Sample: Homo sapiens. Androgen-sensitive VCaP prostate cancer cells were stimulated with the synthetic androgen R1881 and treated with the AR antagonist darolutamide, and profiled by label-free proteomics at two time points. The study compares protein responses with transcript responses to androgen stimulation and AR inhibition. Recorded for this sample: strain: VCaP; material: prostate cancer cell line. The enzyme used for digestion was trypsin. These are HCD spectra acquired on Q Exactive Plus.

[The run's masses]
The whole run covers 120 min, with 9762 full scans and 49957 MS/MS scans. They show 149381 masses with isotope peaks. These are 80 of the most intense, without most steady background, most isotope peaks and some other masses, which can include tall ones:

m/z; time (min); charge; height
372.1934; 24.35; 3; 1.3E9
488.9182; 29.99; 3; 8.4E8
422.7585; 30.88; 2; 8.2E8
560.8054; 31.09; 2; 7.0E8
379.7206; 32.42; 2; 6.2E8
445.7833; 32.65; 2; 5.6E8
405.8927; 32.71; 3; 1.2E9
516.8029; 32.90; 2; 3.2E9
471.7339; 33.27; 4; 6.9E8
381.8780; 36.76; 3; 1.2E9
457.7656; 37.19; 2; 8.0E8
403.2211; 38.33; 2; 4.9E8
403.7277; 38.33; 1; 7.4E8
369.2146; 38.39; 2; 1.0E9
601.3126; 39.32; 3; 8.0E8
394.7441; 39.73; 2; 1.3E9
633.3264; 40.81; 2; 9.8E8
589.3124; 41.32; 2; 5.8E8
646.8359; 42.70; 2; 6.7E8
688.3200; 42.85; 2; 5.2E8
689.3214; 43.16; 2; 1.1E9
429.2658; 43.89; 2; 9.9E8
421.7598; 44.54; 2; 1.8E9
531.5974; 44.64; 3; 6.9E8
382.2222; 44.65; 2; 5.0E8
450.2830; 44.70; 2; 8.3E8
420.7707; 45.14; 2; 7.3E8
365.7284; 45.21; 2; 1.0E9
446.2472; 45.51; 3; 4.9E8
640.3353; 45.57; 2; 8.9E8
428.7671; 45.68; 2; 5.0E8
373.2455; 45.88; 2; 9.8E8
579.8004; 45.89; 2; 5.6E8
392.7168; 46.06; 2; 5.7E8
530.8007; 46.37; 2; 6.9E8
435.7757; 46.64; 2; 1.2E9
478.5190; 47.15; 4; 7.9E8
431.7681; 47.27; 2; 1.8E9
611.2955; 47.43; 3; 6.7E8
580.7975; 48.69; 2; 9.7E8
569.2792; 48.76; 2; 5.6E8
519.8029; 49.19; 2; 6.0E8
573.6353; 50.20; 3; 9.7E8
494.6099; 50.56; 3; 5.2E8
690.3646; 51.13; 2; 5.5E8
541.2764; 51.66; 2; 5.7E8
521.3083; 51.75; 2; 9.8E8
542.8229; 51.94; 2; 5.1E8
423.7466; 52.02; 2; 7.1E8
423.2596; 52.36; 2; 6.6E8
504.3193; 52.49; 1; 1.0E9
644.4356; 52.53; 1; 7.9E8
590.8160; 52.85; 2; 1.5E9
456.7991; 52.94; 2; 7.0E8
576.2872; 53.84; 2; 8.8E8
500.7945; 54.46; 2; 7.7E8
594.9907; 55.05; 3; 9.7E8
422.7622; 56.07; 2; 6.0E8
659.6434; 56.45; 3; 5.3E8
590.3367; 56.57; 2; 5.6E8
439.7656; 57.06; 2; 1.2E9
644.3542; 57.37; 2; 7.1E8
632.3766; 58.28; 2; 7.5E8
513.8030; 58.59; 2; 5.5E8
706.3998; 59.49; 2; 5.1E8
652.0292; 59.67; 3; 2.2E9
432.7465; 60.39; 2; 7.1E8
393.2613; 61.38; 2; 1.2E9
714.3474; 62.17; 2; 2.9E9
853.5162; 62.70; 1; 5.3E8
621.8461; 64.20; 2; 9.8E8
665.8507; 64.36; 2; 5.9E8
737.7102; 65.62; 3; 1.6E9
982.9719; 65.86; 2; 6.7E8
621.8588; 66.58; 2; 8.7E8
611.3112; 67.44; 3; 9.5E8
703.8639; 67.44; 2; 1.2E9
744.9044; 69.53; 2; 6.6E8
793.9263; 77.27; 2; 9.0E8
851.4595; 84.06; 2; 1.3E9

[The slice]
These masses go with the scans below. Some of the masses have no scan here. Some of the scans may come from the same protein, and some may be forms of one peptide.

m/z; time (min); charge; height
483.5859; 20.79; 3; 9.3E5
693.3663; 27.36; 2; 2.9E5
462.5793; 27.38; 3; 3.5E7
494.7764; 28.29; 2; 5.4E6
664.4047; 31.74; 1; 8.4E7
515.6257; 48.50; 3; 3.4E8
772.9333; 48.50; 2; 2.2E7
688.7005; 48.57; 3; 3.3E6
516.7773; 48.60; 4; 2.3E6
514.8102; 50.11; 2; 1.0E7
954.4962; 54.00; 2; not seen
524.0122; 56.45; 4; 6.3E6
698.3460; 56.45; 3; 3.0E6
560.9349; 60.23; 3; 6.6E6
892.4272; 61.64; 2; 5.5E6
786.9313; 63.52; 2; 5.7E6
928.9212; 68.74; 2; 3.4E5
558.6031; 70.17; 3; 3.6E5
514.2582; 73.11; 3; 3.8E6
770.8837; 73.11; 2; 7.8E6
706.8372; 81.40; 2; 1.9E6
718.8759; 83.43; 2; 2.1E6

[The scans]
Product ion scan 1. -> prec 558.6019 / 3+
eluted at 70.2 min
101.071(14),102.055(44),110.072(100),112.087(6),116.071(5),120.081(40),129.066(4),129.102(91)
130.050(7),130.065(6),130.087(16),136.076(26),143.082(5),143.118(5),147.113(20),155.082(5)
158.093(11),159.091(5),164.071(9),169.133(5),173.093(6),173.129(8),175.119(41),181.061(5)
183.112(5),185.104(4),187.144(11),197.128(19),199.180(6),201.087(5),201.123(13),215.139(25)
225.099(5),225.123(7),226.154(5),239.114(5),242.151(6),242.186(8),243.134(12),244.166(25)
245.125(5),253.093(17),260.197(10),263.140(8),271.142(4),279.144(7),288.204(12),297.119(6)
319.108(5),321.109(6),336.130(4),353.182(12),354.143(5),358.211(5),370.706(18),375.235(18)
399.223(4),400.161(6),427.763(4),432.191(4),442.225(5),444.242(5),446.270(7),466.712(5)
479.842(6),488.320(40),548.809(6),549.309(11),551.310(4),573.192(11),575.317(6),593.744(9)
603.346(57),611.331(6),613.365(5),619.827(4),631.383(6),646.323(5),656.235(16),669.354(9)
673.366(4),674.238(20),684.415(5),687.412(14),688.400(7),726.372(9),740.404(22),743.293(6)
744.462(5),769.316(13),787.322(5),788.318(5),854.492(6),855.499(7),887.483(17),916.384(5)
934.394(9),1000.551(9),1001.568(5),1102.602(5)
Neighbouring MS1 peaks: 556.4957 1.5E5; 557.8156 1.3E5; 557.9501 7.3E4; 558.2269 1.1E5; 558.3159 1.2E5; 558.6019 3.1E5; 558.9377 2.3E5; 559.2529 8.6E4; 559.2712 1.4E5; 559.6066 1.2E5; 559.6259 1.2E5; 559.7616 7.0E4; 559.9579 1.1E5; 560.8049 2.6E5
Marked peaks: 175.119 is y1, 288.204 is y2, 375.235 is y3, 488.320 is y4, 603.346 is y5, 740.404 is y6, 370.706 is y6++, 887.483 is y7, 444.242 is y7++, 1000.551 is y8, 551.310 is y9++, 619.827 is y10++, 321.109 is b2, 573.192 is b4, 674.238 is b5, 787.322 is b6, 934.394 is b7, 593.744 is b9++, 158.093 is y1-NH3, 358.211 is y3-NH3, 611.331 is y10-NH3++, 656.235 is b5-H2O, 769.316 is b6-H2O, 916.384 is b7-H2O, 164.071 is a1, 173.129 is IS-CO internal, 183.112 is IS-H2O internal, 187.144 is TI-CO internal, 197.128 is TI-H2O internal, 201.123 is IS internal, 215.139 is TI internal, 225.099 is DH-CO internal, 239.114 is HT internal, 253.093 is DH internal, 336.130 is DHT-H2O internal, 354.143 is DHT internal, 400.161 is FHD internal, 102.055 is immonium E, 110.072 is immonium H, 112.087 is immonium R-NH3, 120.081 is immonium F, 136.076 is immonium Y
Candidates, best first:
- [Formyl]-YEDHTIFHDISLR (confidence 85%)

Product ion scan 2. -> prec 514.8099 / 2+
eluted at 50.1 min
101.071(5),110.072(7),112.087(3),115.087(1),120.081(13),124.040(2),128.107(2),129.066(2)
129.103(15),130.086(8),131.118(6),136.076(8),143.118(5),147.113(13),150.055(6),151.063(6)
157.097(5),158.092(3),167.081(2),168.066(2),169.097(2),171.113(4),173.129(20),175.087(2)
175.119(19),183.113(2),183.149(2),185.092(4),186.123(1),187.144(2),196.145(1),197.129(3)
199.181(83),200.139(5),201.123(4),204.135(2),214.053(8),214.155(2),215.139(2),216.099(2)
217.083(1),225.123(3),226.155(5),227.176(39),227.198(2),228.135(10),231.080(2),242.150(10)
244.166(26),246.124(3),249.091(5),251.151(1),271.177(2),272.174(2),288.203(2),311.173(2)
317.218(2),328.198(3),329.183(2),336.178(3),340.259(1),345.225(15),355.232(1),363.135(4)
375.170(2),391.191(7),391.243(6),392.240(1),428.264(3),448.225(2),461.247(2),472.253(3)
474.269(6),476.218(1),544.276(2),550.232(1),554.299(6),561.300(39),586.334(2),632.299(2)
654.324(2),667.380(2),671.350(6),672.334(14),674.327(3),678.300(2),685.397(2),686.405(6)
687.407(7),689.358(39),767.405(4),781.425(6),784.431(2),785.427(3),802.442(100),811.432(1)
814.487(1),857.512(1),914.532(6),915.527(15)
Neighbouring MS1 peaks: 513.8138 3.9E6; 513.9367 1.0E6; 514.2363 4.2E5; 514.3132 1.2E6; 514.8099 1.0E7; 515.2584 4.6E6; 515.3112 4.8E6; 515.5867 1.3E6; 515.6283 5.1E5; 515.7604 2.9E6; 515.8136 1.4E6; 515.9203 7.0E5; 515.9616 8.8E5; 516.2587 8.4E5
Marked peaks: 175.119 is y1, 288.203 is y2, 345.225 is y3, 474.269 is y4, 561.300 is y5, 689.358 is y6, 802.442 is y7, 915.527 is y8, 227.176 is b2, 340.259 is b3, 158.092 is y1-NH3, 271.177 is y2-NH3, 328.198 is y3-NH3, 544.276 is y5-NH3, 671.350 is y6-H2O, 672.334 is y6-NH3, 336.178 is y6-H2O++, 784.431 is y7-H2O, 199.181 is a2, 143.118 is GL-CO internal, 171.113 is GL internal, 214.155 is LQ-CO internal, 216.099 is QS internal, 217.083 is SE internal, 242.150 is LQ internal, 311.173 is LQS-H2O internal, 329.183 is LQS internal, 355.232 is ILQ internal, 101.071 is immonium Q, 112.087 is immonium R-NH3
Candidates, best first:
- IILQSEGLR (confidence 99%)
Apparently also in the isolation window: TM[Oxidation]NIYFPK (2+, m/z 515.26): 147.113 is y1, 244.166 is y2, 249.091 is b2, 363.135 is b3, 476.218 is b4, 554.299 is y4, 667.380 is y5, 781.425 is y6

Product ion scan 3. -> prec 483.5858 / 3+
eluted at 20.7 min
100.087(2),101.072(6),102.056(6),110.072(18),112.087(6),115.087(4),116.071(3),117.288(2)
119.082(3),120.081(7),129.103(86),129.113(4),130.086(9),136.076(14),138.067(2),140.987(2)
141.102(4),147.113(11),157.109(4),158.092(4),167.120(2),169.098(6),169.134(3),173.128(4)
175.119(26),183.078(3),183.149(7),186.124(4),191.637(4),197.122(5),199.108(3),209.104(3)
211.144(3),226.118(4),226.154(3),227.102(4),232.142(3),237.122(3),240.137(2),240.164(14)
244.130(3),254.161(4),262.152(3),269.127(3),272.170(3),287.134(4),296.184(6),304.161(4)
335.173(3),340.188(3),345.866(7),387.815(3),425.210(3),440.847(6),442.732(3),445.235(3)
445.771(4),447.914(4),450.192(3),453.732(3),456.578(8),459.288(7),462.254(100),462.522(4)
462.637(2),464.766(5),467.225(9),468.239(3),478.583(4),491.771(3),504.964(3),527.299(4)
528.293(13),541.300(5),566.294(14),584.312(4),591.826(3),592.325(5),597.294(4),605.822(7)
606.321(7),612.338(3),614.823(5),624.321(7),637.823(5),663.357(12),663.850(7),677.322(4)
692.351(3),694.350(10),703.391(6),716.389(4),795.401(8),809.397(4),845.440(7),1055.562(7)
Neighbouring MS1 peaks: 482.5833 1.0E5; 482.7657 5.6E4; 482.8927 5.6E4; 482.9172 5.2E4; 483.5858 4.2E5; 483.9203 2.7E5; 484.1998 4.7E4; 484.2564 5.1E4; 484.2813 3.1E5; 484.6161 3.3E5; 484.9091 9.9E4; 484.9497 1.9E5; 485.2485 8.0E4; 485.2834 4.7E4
Marked peaks: 175.119 is y1, 304.161 is y2, 467.225 is y3, 566.294 is y4, 694.350 is y5, 795.401 is y6, 157.109 is b2++, 254.161 is b4++, 491.771 is b8++, 637.823 is b10++, 158.092 is y1-NH3, 287.134 is y2-NH3, 450.192 is y3-NH3, 677.322 is y5-NH3, 296.184 is b2-NH3, 197.122 is b3-NH3++, 129.113 is a1, 462.254 is parent-CH4SO+++, 101.072 is immonium Q, 102.056 is immonium E, 112.087 is immonium R-NH3, 136.076 is immonium Y
Candidates, best first:
- RRPPM[Oxidation]TQVYER (confidence 99%)

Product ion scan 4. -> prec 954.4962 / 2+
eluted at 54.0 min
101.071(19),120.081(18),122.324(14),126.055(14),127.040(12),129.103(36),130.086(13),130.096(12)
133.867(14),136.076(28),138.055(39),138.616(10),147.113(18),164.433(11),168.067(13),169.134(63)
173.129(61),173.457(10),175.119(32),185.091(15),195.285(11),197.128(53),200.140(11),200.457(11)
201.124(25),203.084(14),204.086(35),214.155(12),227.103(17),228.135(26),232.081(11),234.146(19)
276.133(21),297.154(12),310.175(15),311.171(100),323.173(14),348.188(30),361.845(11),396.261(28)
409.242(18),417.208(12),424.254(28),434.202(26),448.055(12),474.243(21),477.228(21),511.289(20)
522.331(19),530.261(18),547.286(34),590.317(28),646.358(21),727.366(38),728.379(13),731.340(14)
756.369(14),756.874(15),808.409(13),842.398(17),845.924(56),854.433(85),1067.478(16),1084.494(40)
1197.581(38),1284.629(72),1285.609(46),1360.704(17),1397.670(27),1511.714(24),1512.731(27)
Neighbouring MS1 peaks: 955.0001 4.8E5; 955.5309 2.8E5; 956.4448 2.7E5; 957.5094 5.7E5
Marked peaks: 147.113 is y1, 234.146 is y2, 348.188 is y3, 477.228 is y4, 590.317 is y5, 727.366 is y6, 842.398 is y7, 1084.494 is y9, 1197.581 is y10, 1284.629 is y11, 756.369 is y13++, 854.433 is y15++, 201.124 is b2, 511.289 is b5, 129.103 is y1-H2O, 130.086 is y1-NH3, 1067.478 is y9-NH3, 845.924 is y15-NH3++, 173.129 is a2, 311.171 is PVN internal, 424.254 is PVNL internal, 101.071 is immonium Q, 756.874 is y13++ isotope
Candidates, best first:
- TVPVNLSLNQDHLENSK (confidence 99%)

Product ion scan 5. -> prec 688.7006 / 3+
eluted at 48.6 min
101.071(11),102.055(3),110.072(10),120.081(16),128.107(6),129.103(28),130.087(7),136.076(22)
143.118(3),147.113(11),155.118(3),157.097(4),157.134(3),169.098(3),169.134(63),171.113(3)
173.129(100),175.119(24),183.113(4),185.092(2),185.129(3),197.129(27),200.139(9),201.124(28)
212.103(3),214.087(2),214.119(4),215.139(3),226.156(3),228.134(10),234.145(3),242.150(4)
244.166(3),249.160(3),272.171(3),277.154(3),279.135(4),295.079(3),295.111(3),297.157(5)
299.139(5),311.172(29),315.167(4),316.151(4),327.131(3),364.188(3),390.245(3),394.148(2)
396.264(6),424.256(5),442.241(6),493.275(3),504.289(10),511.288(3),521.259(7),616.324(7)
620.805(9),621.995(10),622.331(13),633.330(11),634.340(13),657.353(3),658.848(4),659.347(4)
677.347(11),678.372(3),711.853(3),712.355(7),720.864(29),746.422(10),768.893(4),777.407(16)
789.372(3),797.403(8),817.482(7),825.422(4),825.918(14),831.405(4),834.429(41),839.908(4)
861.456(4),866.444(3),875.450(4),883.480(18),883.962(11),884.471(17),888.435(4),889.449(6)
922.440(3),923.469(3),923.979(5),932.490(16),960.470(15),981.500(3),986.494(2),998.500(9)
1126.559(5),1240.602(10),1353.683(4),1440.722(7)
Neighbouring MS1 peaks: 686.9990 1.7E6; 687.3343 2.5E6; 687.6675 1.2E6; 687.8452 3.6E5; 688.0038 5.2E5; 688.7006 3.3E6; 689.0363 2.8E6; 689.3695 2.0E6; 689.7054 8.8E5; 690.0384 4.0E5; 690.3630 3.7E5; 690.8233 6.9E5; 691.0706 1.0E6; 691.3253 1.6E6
Compared with scan 4, the neutral mass is about 156.10 Da heavier. Recurring here: scan 4's b2 and b5. Moved by the same mass: that scan's y2 to 390.245 (y3 here), y3 to 504.289 (y4 here), y4 to 633.330 (y5 here), y5 to 746.422 (y6 here), y6 to 883.480 (y7 here).
Marked peaks: 175.119 is y1, 390.245 is y3, 504.289 is y4, 633.330 is y5, 746.422 is y6, 883.480 is y7, 442.241 is y7++, 998.500 is y8, 1126.559 is y9, 1240.602 is y10, 620.805 is y10++, 1353.683 is y11, 677.347 is y11++, 1440.722 is y12, 720.864 is y12++, 777.407 is y13++, 834.429 is y14++, 883.962 is y15++, 932.490 is y16++, 621.995 is y16+++, 201.124 is b2, 511.288 is b5, 866.444 is y7-NH3, 711.853 is y12-H2O++, 712.355 is y12-NH3++, 768.893 is y13-NH3++, 825.422 is y14-H2O++, 825.918 is y14-NH3++, 875.450 is y15-NH3++, 923.979 is y16-NH3++, 183.113 is b2-H2O, 493.275 is b5-H2O, 173.129 is a2, 169.134 is VP-CO internal, 197.129 is VP internal, 200.139 is NL-CO internal, 214.119 is VN internal, 228.134 is NL internal, 297.157 is NLS-H2O internal, 311.172 is PVN internal, 315.167 is NLS internal, 424.256 is PVNL internal, 101.071 is immonium Q, 102.055 is immonium E, 110.072 is immonium H, 622.331 is y16+++ isotope, 884.471 is y15++ isotope
Candidates, best first:
- TVPVNLSLNQDHLENSKR (confidence 99%)

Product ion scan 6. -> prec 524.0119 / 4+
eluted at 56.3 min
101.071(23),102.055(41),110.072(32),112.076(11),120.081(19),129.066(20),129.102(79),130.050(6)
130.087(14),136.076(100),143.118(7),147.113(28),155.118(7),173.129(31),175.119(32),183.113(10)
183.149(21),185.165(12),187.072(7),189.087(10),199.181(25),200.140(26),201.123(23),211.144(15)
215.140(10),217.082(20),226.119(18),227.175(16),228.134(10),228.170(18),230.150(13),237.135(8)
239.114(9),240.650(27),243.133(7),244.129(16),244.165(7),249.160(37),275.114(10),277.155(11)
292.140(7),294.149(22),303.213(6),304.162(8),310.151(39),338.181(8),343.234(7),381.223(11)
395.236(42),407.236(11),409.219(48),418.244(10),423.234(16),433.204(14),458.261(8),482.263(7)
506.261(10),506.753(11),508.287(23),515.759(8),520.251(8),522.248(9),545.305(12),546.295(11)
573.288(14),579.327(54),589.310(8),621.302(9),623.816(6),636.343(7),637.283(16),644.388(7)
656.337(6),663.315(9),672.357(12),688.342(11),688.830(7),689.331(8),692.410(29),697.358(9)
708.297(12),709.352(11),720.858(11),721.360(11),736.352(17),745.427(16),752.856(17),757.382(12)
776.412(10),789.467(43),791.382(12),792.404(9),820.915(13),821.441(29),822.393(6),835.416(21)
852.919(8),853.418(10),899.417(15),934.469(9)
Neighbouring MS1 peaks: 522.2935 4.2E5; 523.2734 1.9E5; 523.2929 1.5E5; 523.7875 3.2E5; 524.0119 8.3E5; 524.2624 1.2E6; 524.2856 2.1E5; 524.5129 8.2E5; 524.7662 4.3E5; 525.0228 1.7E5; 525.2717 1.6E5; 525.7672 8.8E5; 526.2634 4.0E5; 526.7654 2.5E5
Marked peaks: 147.113 is y1, 294.149 is y2, 407.236 is y3, 637.283 is y5, 736.352 is y6, 899.417 is y7, 621.302 is y10++, 310.151 is b3, 409.219 is b4, 508.287 is b5, 636.343 is b6, 129.102 is y1-H2O, 130.087 is y1-NH3, 230.150 is y2-CH4SO, 343.234 is y3-CH4SO, 458.261 is y4-CH4SO, 573.288 is y5-CH4SO, 672.357 is y6-CH4SO, 835.416 is y7-CH4SO, 589.310 is y10-CH4SO++, 292.140 is b3-H2O, 934.469 is b9-NH3, 381.223 is a4, 338.181 is THV internal, 506.261 is VDKY internal, 101.071 is immonium Q, 102.055 is immonium E, 110.072 is immonium H, 136.076 is immonium Y
Candidates, best first:
- ATHVVQSEVDKYVDDIM[Oxidation]K (confidence 99%)

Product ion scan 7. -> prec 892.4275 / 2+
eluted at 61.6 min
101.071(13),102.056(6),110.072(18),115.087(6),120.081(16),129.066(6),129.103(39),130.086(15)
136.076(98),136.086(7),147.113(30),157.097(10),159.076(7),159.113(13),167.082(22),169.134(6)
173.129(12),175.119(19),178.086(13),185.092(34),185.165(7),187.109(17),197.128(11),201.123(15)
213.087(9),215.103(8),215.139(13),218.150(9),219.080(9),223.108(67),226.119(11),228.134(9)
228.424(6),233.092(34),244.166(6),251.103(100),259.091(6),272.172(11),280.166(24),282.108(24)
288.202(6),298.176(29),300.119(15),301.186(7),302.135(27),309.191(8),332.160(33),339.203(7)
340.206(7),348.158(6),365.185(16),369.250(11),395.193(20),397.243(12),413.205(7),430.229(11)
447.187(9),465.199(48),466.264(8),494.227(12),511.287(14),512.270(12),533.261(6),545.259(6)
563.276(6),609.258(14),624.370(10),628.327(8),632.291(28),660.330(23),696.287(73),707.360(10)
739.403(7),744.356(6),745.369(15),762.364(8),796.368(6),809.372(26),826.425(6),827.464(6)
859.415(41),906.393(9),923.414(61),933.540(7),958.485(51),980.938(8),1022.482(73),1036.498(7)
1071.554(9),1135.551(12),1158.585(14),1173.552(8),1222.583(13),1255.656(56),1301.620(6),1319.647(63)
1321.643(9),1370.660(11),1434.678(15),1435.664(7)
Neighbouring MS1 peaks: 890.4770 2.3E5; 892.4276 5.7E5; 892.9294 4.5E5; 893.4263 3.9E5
Marked peaks: 147.113 is y1, 218.150 is y2, 365.185 is y3, 494.227 is y4, 609.258 is y5, 696.287 is y6, 809.372 is y7, 923.414 is y8, 1022.482 is y9, 1319.647 is y12, 660.330 is y12++, 1434.678 is y13, 251.103 is b2, 465.199 is b4, 762.364 is b7, 129.103 is y1-H2O, 130.086 is y1-NH3, 201.123 is y2-NH3, 301.186 is y3-CH4SO, 348.158 is y3-NH3, 430.229 is y4-CH4SO, 545.259 is y5-CH4SO, 632.291 is y6-CH4SO, 745.369 is y7-CH4SO, 859.415 is y8-CH4SO, 906.393 is y8-NH3, 958.485 is y9-CH4SO, 1255.656 is y12-CH4SO, 628.327 is y12-CH4SO++, 233.092 is b2-H2O, 332.160 is b3-H2O, 447.187 is b4-H2O, 744.356 is b7-H2O, 223.108 is a2, 157.097 is PS-CO internal, 159.113 is SV-CO internal, 167.082 is PS-H2O internal, 185.092 is PS internal, 187.109 is SV internal, 213.087 is DP internal, 215.103 is VD internal, 219.080 is M[Oxidation]A internal, 228.134 is NI internal, 280.166 is PSI-H2O internal, 282.108 is DPS-H2O internal, 298.176 is PSI internal, 300.119 is DPS internal, 302.135 is SVD internal, 397.243 is PSIV internal, 413.205 is DPSI internal, 511.287 is PSIVN internal, 624.370 is PSIVNI internal, 102.056 is immonium E, 136.076 is immonium Y
Candidates, best first:
- YSVDPSIVNISDEM[Oxidation]AK (confidence 99%)

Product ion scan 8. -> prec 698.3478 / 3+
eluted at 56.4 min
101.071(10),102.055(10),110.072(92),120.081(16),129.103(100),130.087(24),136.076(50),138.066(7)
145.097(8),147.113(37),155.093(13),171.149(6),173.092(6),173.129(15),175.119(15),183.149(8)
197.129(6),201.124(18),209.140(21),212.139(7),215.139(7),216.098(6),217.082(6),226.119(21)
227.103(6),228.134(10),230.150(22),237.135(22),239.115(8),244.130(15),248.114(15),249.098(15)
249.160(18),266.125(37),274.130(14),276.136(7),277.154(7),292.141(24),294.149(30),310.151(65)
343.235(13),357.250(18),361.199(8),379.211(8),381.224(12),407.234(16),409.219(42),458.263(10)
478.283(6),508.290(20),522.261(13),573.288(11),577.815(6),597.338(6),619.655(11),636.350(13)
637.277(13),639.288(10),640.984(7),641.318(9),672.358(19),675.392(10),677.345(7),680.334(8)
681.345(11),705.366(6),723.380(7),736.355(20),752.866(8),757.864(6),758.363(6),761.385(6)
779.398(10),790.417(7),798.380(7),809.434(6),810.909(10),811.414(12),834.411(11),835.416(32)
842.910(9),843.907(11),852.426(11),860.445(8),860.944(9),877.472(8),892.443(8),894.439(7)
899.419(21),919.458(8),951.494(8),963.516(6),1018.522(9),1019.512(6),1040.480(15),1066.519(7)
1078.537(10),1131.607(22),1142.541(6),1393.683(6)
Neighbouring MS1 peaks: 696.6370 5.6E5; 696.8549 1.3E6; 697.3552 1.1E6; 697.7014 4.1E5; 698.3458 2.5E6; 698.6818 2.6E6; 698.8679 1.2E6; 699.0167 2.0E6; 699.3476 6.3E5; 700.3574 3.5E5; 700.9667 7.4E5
The same neutral mass as scan 6, in a different charge state and at about the same time. Recurring here: that scan's b4, b5, b6, y1, y2, y3, y6 and y7.
Marked peaks: 147.113 is y1, 294.149 is y2, 407.234 is y3, 522.261 is y4, 736.355 is y6, 899.419 is y7, 1142.541 is y9, 842.910 is y14++, 892.443 is y15++, 640.984 is y16+++, 173.092 is b2, 310.151 is b3, 409.219 is b4, 508.290 is b5, 636.350 is b6, 723.380 is b7, 852.426 is b8, 951.494 is b9, 1066.519 is b10, 843.907 is b15++, 129.103 is y1-H2O, 130.087 is y1-NH3, 230.150 is y2-CH4SO, 276.136 is y2-H2O, 343.235 is y3-CH4SO, 458.263 is y4-CH4SO, 573.288 is y5-CH4SO, 672.358 is y6-CH4SO, 835.416 is y7-CH4SO, 963.516 is y8-CH4SO, 1078.537 is y9-CH4SO, 1393.683 is y12-CH4SO, 810.909 is y14-CH4SO++, 860.445 is y15-CH4SO++, 292.141 is b3-H2O, 705.366 is b7-H2O, 834.411 is b8-H2O, 145.097 is a2, 381.224 is a4, 101.071 is immonium Q, 102.055 is immonium E, 110.072 is immonium H, 136.076 is immonium Y, 641.318 is y16+++ isotope, 811.414 is y14-CH4SO++ isotope, 860.944 is y15-CH4SO++ isotope
Candidates, best first:
- ATHVVQSEVDKYVDDIM[Oxidation]K (confidence 99%)

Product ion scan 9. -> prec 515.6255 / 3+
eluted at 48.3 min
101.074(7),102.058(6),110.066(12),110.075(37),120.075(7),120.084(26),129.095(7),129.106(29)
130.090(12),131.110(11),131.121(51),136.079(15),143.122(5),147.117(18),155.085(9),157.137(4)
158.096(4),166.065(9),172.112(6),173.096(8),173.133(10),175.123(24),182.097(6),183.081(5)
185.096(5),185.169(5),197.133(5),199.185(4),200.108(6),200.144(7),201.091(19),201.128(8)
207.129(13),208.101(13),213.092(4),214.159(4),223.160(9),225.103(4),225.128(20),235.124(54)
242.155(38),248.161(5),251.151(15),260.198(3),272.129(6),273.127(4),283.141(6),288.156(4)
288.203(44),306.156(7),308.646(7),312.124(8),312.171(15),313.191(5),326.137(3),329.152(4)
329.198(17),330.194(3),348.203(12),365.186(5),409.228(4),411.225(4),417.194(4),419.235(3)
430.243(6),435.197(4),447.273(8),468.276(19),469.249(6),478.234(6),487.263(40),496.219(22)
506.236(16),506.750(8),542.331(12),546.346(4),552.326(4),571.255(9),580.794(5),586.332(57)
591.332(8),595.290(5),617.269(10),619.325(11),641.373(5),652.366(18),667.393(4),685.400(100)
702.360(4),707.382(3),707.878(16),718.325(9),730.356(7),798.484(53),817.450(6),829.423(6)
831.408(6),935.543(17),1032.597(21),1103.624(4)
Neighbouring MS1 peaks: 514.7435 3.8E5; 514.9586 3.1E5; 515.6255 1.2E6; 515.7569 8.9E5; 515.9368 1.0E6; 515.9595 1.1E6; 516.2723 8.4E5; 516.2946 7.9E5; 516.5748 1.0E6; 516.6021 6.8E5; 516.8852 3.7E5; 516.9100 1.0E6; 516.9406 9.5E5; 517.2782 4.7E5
Marked peaks: 329.198 is y3, 430.243 is y4, 487.263 is y5, 586.332 is y6, 685.400 is y7, 798.484 is y8, 935.543 is y9, 468.276 is y9++, 1032.597 is y10, 1103.624 is y11, 552.326 is y11++, 652.366 is y13++, 242.155 is b2, 313.191 is b3, 312.171 is y3-NH3, 469.249 is y5-H2O, 667.393 is y7-H2O, 707.382 is y14-H2O++, 707.878 is y14-NH3++, 730.356 is b7-NH3, 365.186 is b7-H2O++, 306.156 is APH internal, 348.203 is PHI internal, 435.197 is EAPH internal, 447.273 is PHIV internal
Candidates, best first:
- LQAEAPHIVVGTPGR (confidence 99%)

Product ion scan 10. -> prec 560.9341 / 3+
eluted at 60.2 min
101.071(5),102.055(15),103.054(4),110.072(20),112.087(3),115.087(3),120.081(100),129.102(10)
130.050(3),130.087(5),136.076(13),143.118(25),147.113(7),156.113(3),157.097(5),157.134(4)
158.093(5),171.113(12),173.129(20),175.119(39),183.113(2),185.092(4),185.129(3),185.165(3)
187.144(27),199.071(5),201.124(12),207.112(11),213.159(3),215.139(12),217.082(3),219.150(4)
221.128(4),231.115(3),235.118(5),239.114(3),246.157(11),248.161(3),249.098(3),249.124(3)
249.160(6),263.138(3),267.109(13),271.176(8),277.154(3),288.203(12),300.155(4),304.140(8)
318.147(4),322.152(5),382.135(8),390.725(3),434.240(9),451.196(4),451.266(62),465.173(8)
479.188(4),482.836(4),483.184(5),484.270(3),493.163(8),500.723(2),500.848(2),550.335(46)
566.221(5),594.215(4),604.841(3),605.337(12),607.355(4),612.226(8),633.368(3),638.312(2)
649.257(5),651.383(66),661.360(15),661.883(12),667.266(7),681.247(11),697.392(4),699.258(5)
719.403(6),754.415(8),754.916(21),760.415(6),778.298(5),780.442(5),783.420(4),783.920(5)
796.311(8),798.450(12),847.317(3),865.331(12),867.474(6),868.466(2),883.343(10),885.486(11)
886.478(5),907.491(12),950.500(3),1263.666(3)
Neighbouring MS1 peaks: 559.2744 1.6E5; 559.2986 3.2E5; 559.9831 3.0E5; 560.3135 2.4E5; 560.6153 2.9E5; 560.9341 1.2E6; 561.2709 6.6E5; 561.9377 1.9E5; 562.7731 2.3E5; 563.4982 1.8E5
Marked peaks: 175.119 is y1, 288.203 is y2, 451.266 is y3, 550.335 is y4, 651.383 is y5, 798.450 is y6, 885.486 is y7, 185.092 is b2, 322.152 is b3, 451.196 is b4, 566.221 is b5, 667.266 is b6, 796.311 is b7, 883.343 is b8, 158.093 is y1-NH3, 271.176 is y2-NH3, 434.240 is y3-NH3, 633.368 is y5-H2O, 780.442 is y6-H2O, 390.725 is y6-H2O++, 867.474 is y7-H2O, 304.140 is b3-H2O, 649.257 is b6-H2O, 778.298 is b7-H2O, 865.331 is b8-H2O, 157.097 is a2, 173.129 is TV-CO internal, 183.113 is TV-H2O internal, 199.071 is DT-H2O internal, 201.124 is TV internal, 217.082 is DT internal, 221.128 is FT-CO internal, 231.115 is FT-H2O internal, 235.118 is PH internal, 239.114 is HE-CO internal, 249.098 is HE-H2O internal, 249.124 is FT internal, 249.160 is YL-CO internal, 263.138 is VY internal, 267.109 is HE internal, 277.154 is YL internal, 382.135 is HED internal, 479.188 is PHED internal, 483.184 is HEDT internal, 102.055 is immonium E, 110.072 is immonium H, 112.087 is immonium R-NH3, 120.081 is immonium F, 136.076 is immonium Y
Candidates, best first:
- SPHEDTESFTVYLR (confidence 99%)

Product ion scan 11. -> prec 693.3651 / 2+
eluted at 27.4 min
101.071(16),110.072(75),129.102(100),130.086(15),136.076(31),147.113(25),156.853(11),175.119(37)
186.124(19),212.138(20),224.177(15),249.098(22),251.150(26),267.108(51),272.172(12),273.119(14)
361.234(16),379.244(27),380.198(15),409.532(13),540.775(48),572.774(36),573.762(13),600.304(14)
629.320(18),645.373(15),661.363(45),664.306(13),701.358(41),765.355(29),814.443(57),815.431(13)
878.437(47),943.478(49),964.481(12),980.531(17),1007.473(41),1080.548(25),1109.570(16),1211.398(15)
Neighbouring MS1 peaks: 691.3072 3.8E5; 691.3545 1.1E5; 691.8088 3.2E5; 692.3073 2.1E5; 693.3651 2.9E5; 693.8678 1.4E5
Marked peaks: 175.119 is y1, 664.306 is y5, 765.355 is y6, 878.437 is y7, 1007.473 is y8, 572.774 is y9++, 629.320 is y10++, 379.244 is b3, 273.119 is y2-NH3, 600.304 is y5-CH4SO, 701.358 is y6-CH4SO, 814.443 is y7-CH4SO, 943.478 is y8-CH4SO, 1080.548 is y9-CH4SO, 540.775 is y9-CH4SO++, 224.177 is b2-H2O, 361.234 is b3-H2O, 661.363 is parent-CH4SO++, 101.071 is immonium Q, 110.072 is immonium H
Candidates, best first:
- KLHELTVM[Oxidation]QDR (confidence 99%)

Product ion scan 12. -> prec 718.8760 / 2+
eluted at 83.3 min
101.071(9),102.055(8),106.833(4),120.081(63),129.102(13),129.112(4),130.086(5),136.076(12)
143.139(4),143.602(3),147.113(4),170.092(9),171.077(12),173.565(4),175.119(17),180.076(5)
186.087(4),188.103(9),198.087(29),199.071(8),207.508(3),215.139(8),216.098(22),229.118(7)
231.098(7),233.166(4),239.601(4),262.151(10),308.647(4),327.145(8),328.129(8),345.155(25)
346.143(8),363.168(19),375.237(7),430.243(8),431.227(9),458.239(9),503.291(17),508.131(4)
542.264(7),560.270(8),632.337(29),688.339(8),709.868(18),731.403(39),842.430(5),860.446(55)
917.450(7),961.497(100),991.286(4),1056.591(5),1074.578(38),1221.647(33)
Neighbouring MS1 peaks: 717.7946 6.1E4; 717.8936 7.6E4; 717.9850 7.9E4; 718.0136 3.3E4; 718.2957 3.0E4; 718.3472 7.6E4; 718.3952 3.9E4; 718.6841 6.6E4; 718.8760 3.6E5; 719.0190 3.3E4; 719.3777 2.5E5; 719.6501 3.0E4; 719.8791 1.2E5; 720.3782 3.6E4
Marked peaks: 175.119 is y1, 262.151 is y2, 375.237 is y3, 503.291 is y4, 632.337 is y5, 731.403 is y6, 860.446 is y7, 961.497 is y8, 1074.578 is y9, 1221.647 is y10, 216.098 is b2, 363.168 is b3, 842.430 is y7-H2O, 198.087 is b2-H2O, 199.071 is b2-NH3, 345.155 is b3-H2O, 346.143 is b3-NH3, 458.239 is b4-H2O, 560.270 is b5-NH3, 101.071 is a1, 188.103 is a2, 709.868 is parent-H2O++, 215.139 is LT internal, 229.118 is EV internal, 231.098 is TE internal, 102.055 is immonium E, 120.081 is immonium F, 129.112 is immonium R
Candidates, best first:
- QSFLTEVEQLSR (confidence 99%)

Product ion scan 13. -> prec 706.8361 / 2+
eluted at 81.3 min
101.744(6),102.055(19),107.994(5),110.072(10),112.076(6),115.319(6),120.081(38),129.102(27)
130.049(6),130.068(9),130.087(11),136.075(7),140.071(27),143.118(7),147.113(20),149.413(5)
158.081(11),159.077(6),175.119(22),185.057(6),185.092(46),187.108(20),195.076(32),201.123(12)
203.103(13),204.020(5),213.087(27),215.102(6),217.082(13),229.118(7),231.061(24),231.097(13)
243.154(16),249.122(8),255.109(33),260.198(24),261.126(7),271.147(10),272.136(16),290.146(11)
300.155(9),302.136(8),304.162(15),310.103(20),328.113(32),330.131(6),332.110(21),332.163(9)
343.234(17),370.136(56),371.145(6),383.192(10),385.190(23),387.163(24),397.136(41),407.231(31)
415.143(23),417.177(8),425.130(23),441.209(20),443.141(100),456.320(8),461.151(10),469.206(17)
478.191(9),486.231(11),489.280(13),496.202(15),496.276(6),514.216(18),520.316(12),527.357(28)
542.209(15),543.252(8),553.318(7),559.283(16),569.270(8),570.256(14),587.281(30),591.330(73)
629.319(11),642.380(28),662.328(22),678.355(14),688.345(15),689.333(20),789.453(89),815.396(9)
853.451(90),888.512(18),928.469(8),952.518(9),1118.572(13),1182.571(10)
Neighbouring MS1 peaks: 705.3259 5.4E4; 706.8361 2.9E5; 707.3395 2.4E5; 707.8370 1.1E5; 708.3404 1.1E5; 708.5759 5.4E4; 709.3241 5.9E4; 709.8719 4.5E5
Marked peaks: 147.113 is y1, 260.198 is y2, 407.231 is y3, 520.316 is y4, 853.451 is y7, 952.518 is y8, 1182.571 is y10, 231.097 is b2, 461.151 is b4, 129.102 is y1-H2O, 130.087 is y1-NH3, 343.234 is y3-CH4SO, 456.320 is y4-CH4SO, 527.357 is y5-CH4SO, 642.380 is y6-CH4SO, 789.453 is y7-CH4SO, 1118.572 is y10-CH4SO, 213.087 is b2-H2O, 328.113 is b3-H2O, 443.141 is b4-H2O, 542.209 is b5-H2O, 102.055 is a1, 203.103 is a2, 300.155 is DAL internal, 330.131 is DDV internal, 332.110 is TDD internal, 332.163 is ALM[Oxidation] internal, 120.081 is immonium F
Candidates, best first:
- ETDDVFDALM[Oxidation]LK (confidence 99%)

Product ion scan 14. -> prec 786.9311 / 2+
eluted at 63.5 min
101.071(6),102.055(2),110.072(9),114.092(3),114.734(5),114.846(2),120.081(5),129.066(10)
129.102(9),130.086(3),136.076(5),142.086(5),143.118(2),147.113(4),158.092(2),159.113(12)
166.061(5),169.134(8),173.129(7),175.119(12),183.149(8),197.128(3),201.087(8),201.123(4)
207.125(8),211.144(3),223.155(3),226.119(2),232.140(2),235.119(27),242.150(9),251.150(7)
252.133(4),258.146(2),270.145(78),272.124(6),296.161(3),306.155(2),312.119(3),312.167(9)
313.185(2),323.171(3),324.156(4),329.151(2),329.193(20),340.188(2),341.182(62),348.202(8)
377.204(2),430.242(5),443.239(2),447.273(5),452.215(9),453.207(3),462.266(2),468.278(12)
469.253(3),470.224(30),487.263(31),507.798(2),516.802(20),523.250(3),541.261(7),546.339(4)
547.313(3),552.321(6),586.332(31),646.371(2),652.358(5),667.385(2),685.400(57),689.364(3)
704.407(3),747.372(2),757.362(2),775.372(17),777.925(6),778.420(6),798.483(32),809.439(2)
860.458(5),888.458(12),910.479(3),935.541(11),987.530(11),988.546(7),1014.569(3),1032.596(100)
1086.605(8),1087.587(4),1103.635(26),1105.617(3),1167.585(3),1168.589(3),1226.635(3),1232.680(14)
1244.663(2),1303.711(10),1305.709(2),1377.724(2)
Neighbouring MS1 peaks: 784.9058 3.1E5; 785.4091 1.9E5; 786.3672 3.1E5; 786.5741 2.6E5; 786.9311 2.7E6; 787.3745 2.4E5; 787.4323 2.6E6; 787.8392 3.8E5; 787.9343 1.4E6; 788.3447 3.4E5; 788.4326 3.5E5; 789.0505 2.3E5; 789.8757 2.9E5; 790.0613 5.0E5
Compared with scan 9, the neutral mass is about 27.99 Da heavier. The peaks in common include scan 9's y7, y8, y9, y9++, y10, y11, y11++ and y13++. Shifted by that mass: scan 9's b2 to 270.145, b3 to 341.182.
Marked peaks: 175.119 is y1, 232.140 is y2, 329.193 is y3, 430.242 is y4, 487.263 is y5, 586.332 is y6, 685.400 is y7, 798.483 is y8, 935.541 is y9, 468.278 is y9++, 1032.596 is y10, 516.802 is y10++, 1103.635 is y11, 552.321 is y11++, 1232.680 is y12, 1303.711 is y13, 652.358 is y13++, 142.086 is b1, 270.145 is b2, 341.182 is b3, 470.224 is b4, 541.261 is b5, 775.372 is b7, 888.458 is b8, 987.530 is b9, 1086.605 is b10, 1244.663 is b12, 158.092 is y1-NH3, 312.167 is y3-NH3, 469.253 is y5-H2O, 667.385 is y7-H2O, 507.798 is y10-H2O++, 252.133 is b2-H2O, 323.171 is b3-H2O, 324.156 is b3-NH3, 452.215 is b4-H2O, 523.250 is b5-H2O, 757.362 is b7-H2O, 114.092 is a1, 242.150 is a2, 313.185 is a3, 860.458 is a8, 777.925 is parent-H2O++, 778.420 is parent-NH3++, 201.087 is AE internal, 207.125 is PH-CO internal, 223.155 is HI-CO internal, 235.119 is PH internal, 251.150 is HI internal, 258.146 is VGT internal, 272.124 is AEA internal, 306.155 is APH internal, 348.202 is PHI internal, 447.273 is PHIV internal, 546.339 is PHIVV internal, 101.071 is immonium Q, 102.055 is immonium E, 110.072 is immonium H
Candidates, best first:
- [Formyl]-LQAEAPHIVVGTPGR (confidence 85%)

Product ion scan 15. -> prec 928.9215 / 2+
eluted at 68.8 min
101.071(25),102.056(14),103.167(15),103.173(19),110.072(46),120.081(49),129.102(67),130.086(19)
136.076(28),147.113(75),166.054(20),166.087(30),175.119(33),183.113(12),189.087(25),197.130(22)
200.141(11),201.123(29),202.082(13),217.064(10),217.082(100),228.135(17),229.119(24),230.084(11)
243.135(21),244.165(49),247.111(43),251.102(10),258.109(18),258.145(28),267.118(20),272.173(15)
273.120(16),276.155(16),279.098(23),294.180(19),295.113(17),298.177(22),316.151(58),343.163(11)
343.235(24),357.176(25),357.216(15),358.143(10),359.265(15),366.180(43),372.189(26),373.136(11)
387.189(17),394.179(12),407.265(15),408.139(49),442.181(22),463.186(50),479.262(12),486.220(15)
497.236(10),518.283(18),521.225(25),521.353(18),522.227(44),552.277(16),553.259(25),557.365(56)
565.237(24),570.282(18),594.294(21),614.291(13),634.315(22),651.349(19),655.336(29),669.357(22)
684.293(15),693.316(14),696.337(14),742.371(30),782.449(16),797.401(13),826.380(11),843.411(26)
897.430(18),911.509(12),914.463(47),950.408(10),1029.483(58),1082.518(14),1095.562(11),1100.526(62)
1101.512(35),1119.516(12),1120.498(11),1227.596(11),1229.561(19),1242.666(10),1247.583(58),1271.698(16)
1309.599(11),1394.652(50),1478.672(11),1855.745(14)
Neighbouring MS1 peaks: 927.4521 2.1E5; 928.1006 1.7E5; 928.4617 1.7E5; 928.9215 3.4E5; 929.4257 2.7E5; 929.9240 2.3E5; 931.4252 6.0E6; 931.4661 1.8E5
Marked peaks: 147.113 is y1, 276.155 is y2, 518.283 is y4, 655.336 is y5, 742.371 is y6, 843.411 is y7, 914.463 is y8, 1029.483 is y9, 1100.526 is y10, 1247.583 is y11, 1394.652 is y12, 217.082 is b2, 316.151 is b3, 463.186 is b4, 129.102 is y1-H2O, 130.086 is y1-NH3, 258.145 is y2-H2O, 387.189 is y3-H2O, 897.430 is y8-NH3, 1082.518 is y10-H2O, 189.087 is a2, 258.109 is ADA internal, 366.180 is FFA internal, 394.179 is VM[Oxidation]F internal, 442.181 is M[Oxidation]FF internal, 102.056 is immonium E, 110.072 is immonium H, 120.081 is immonium F
Candidates, best first:
- SEVM[Oxidation]FFADATSHLEEK (confidence 99%)

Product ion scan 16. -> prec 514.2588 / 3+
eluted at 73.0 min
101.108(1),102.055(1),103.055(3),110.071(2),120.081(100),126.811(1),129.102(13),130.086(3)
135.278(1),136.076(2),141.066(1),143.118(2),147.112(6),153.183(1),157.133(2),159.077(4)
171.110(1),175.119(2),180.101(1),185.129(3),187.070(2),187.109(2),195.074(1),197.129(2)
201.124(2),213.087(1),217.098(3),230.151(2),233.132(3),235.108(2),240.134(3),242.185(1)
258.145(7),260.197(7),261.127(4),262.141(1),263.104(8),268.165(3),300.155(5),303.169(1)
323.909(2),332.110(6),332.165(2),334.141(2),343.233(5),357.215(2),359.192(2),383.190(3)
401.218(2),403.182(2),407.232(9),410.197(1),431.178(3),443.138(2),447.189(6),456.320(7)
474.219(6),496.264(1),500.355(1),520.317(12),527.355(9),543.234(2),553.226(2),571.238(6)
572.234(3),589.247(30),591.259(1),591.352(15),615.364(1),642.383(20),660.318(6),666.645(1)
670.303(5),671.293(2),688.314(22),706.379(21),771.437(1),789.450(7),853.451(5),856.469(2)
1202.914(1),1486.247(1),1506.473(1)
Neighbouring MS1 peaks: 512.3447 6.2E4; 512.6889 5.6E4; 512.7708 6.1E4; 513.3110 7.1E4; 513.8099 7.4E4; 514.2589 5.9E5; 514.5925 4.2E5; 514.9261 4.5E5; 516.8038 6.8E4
Against scan 13, the neutral mass is about 128.10 Da heavier. The peaks in common include that scan's y1, y2, y3, y4 and y7. Moved by the same mass: scan 13's b2 to 359.192 (b3 here), b4 to 589.247 (b5 here).
Marked peaks: 147.112 is y1, 260.197 is y2, 407.232 is y3, 520.317 is y4, 591.352 is y5, 706.379 is y6, 853.451 is y7, 258.145 is b2, 359.192 is b3, 180.101 is b3++, 474.219 is b4, 589.247 is b5, 688.314 is b6, 129.102 is y1-H2O, 130.086 is y1-NH3, 242.185 is y2-H2O, 343.233 is y3-CH4SO, 456.320 is y4-CH4SO, 527.355 is y5-CH4SO, 642.383 is y6-CH4SO, 789.450 is y7-CH4SO, 240.134 is b2-H2O, 571.238 is b5-H2O, 670.303 is b6-H2O, 671.293 is b6-NH3, 101.108 is a1, 230.151 is a2, 660.318 is a6, 157.133 is AL-CO internal, 159.077 is DA-CO internal, 185.129 is AL internal, 187.070 is DA internal, 233.132 is LM[Oxidation]-CO internal, 235.108 is FD-CO internal, 261.127 is LM[Oxidation] internal, 263.104 is FD internal, 300.155 is DAL internal, 332.110 is TDD internal, 332.165 is ALM[Oxidation] internal, 334.141 is FDA internal, 431.178 is TDDV internal, 447.189 is DALM[Oxidation] internal, 102.055 is immonium E, 120.081 is immonium F
Candidates, best first:
- KETDDVFDALM[Oxidation]LK (confidence 99%)

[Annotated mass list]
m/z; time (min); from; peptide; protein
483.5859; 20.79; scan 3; RRPPM[Oxidation]TQVYER; IRAK1
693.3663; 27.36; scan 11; KLHELTVM[Oxidation]QDR; KIF5B
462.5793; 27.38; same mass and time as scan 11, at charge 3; KLHELTVM[Oxidation]QDR; KIF5B
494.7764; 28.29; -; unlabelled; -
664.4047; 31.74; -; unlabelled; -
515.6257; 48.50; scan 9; LQAEAPHIVVGTPGR; EIF4A2
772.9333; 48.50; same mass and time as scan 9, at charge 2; LQAEAPHIVVGTPGR; EIF4A2
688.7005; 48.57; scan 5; TVPVNLSLNQDHLENSKR; GRHL2
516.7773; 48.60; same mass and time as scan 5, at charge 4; TVPVNLSLNQDHLENSKR; GRHL2
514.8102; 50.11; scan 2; IILQSEGLR; RAD1
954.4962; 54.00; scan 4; TVPVNLSLNQDHLENSK; GRHL2
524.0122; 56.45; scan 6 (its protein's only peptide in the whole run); ATHVVQSEVDKYVDDIM[Oxidation]K; ELMOD2 (rests on one peptide)
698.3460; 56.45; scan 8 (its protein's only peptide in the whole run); ATHVVQSEVDKYVDDIM[Oxidation]K; ELMOD2 (rests on one peptide)
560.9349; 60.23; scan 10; SPHEDTESFTVYLR; SLC30A9
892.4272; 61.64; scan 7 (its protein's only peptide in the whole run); YSVDPSIVNISDEM[Oxidation]AK; SLC4A7 (or a close relative) (rests on one peptide)
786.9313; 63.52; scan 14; [Formyl]-LQAEAPHIVVGTPGR; EIF4A2
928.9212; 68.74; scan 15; SEVM[Oxidation]FFADATSHLEEK; WDR3
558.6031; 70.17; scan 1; [Formyl]-YEDHTIFHDISLR; MRPS5
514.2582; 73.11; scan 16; KETDDVFDALM[Oxidation]LK; GRHL2
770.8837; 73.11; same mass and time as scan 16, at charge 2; KETDDVFDALM[Oxidation]LK; GRHL2
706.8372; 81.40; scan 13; ETDDVFDALM[Oxidation]LK; GRHL2
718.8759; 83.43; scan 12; QSFLTEVEQLSR; IRAK1

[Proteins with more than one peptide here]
- Scans 3 and 12: 2 peptides of Interleukin-1 receptor-associated kinase 1 (IRAK1, P51617). These scans cover residues 254-265 and 507-517 of its 712 residues.
- Scans 4, 5, 13 and 16: 4 peptides of Grainyhead-like protein 2 homolog (GRHL2, Q6ISB3). These scans cover residues 119-136 and 544-556 of its 625 residues.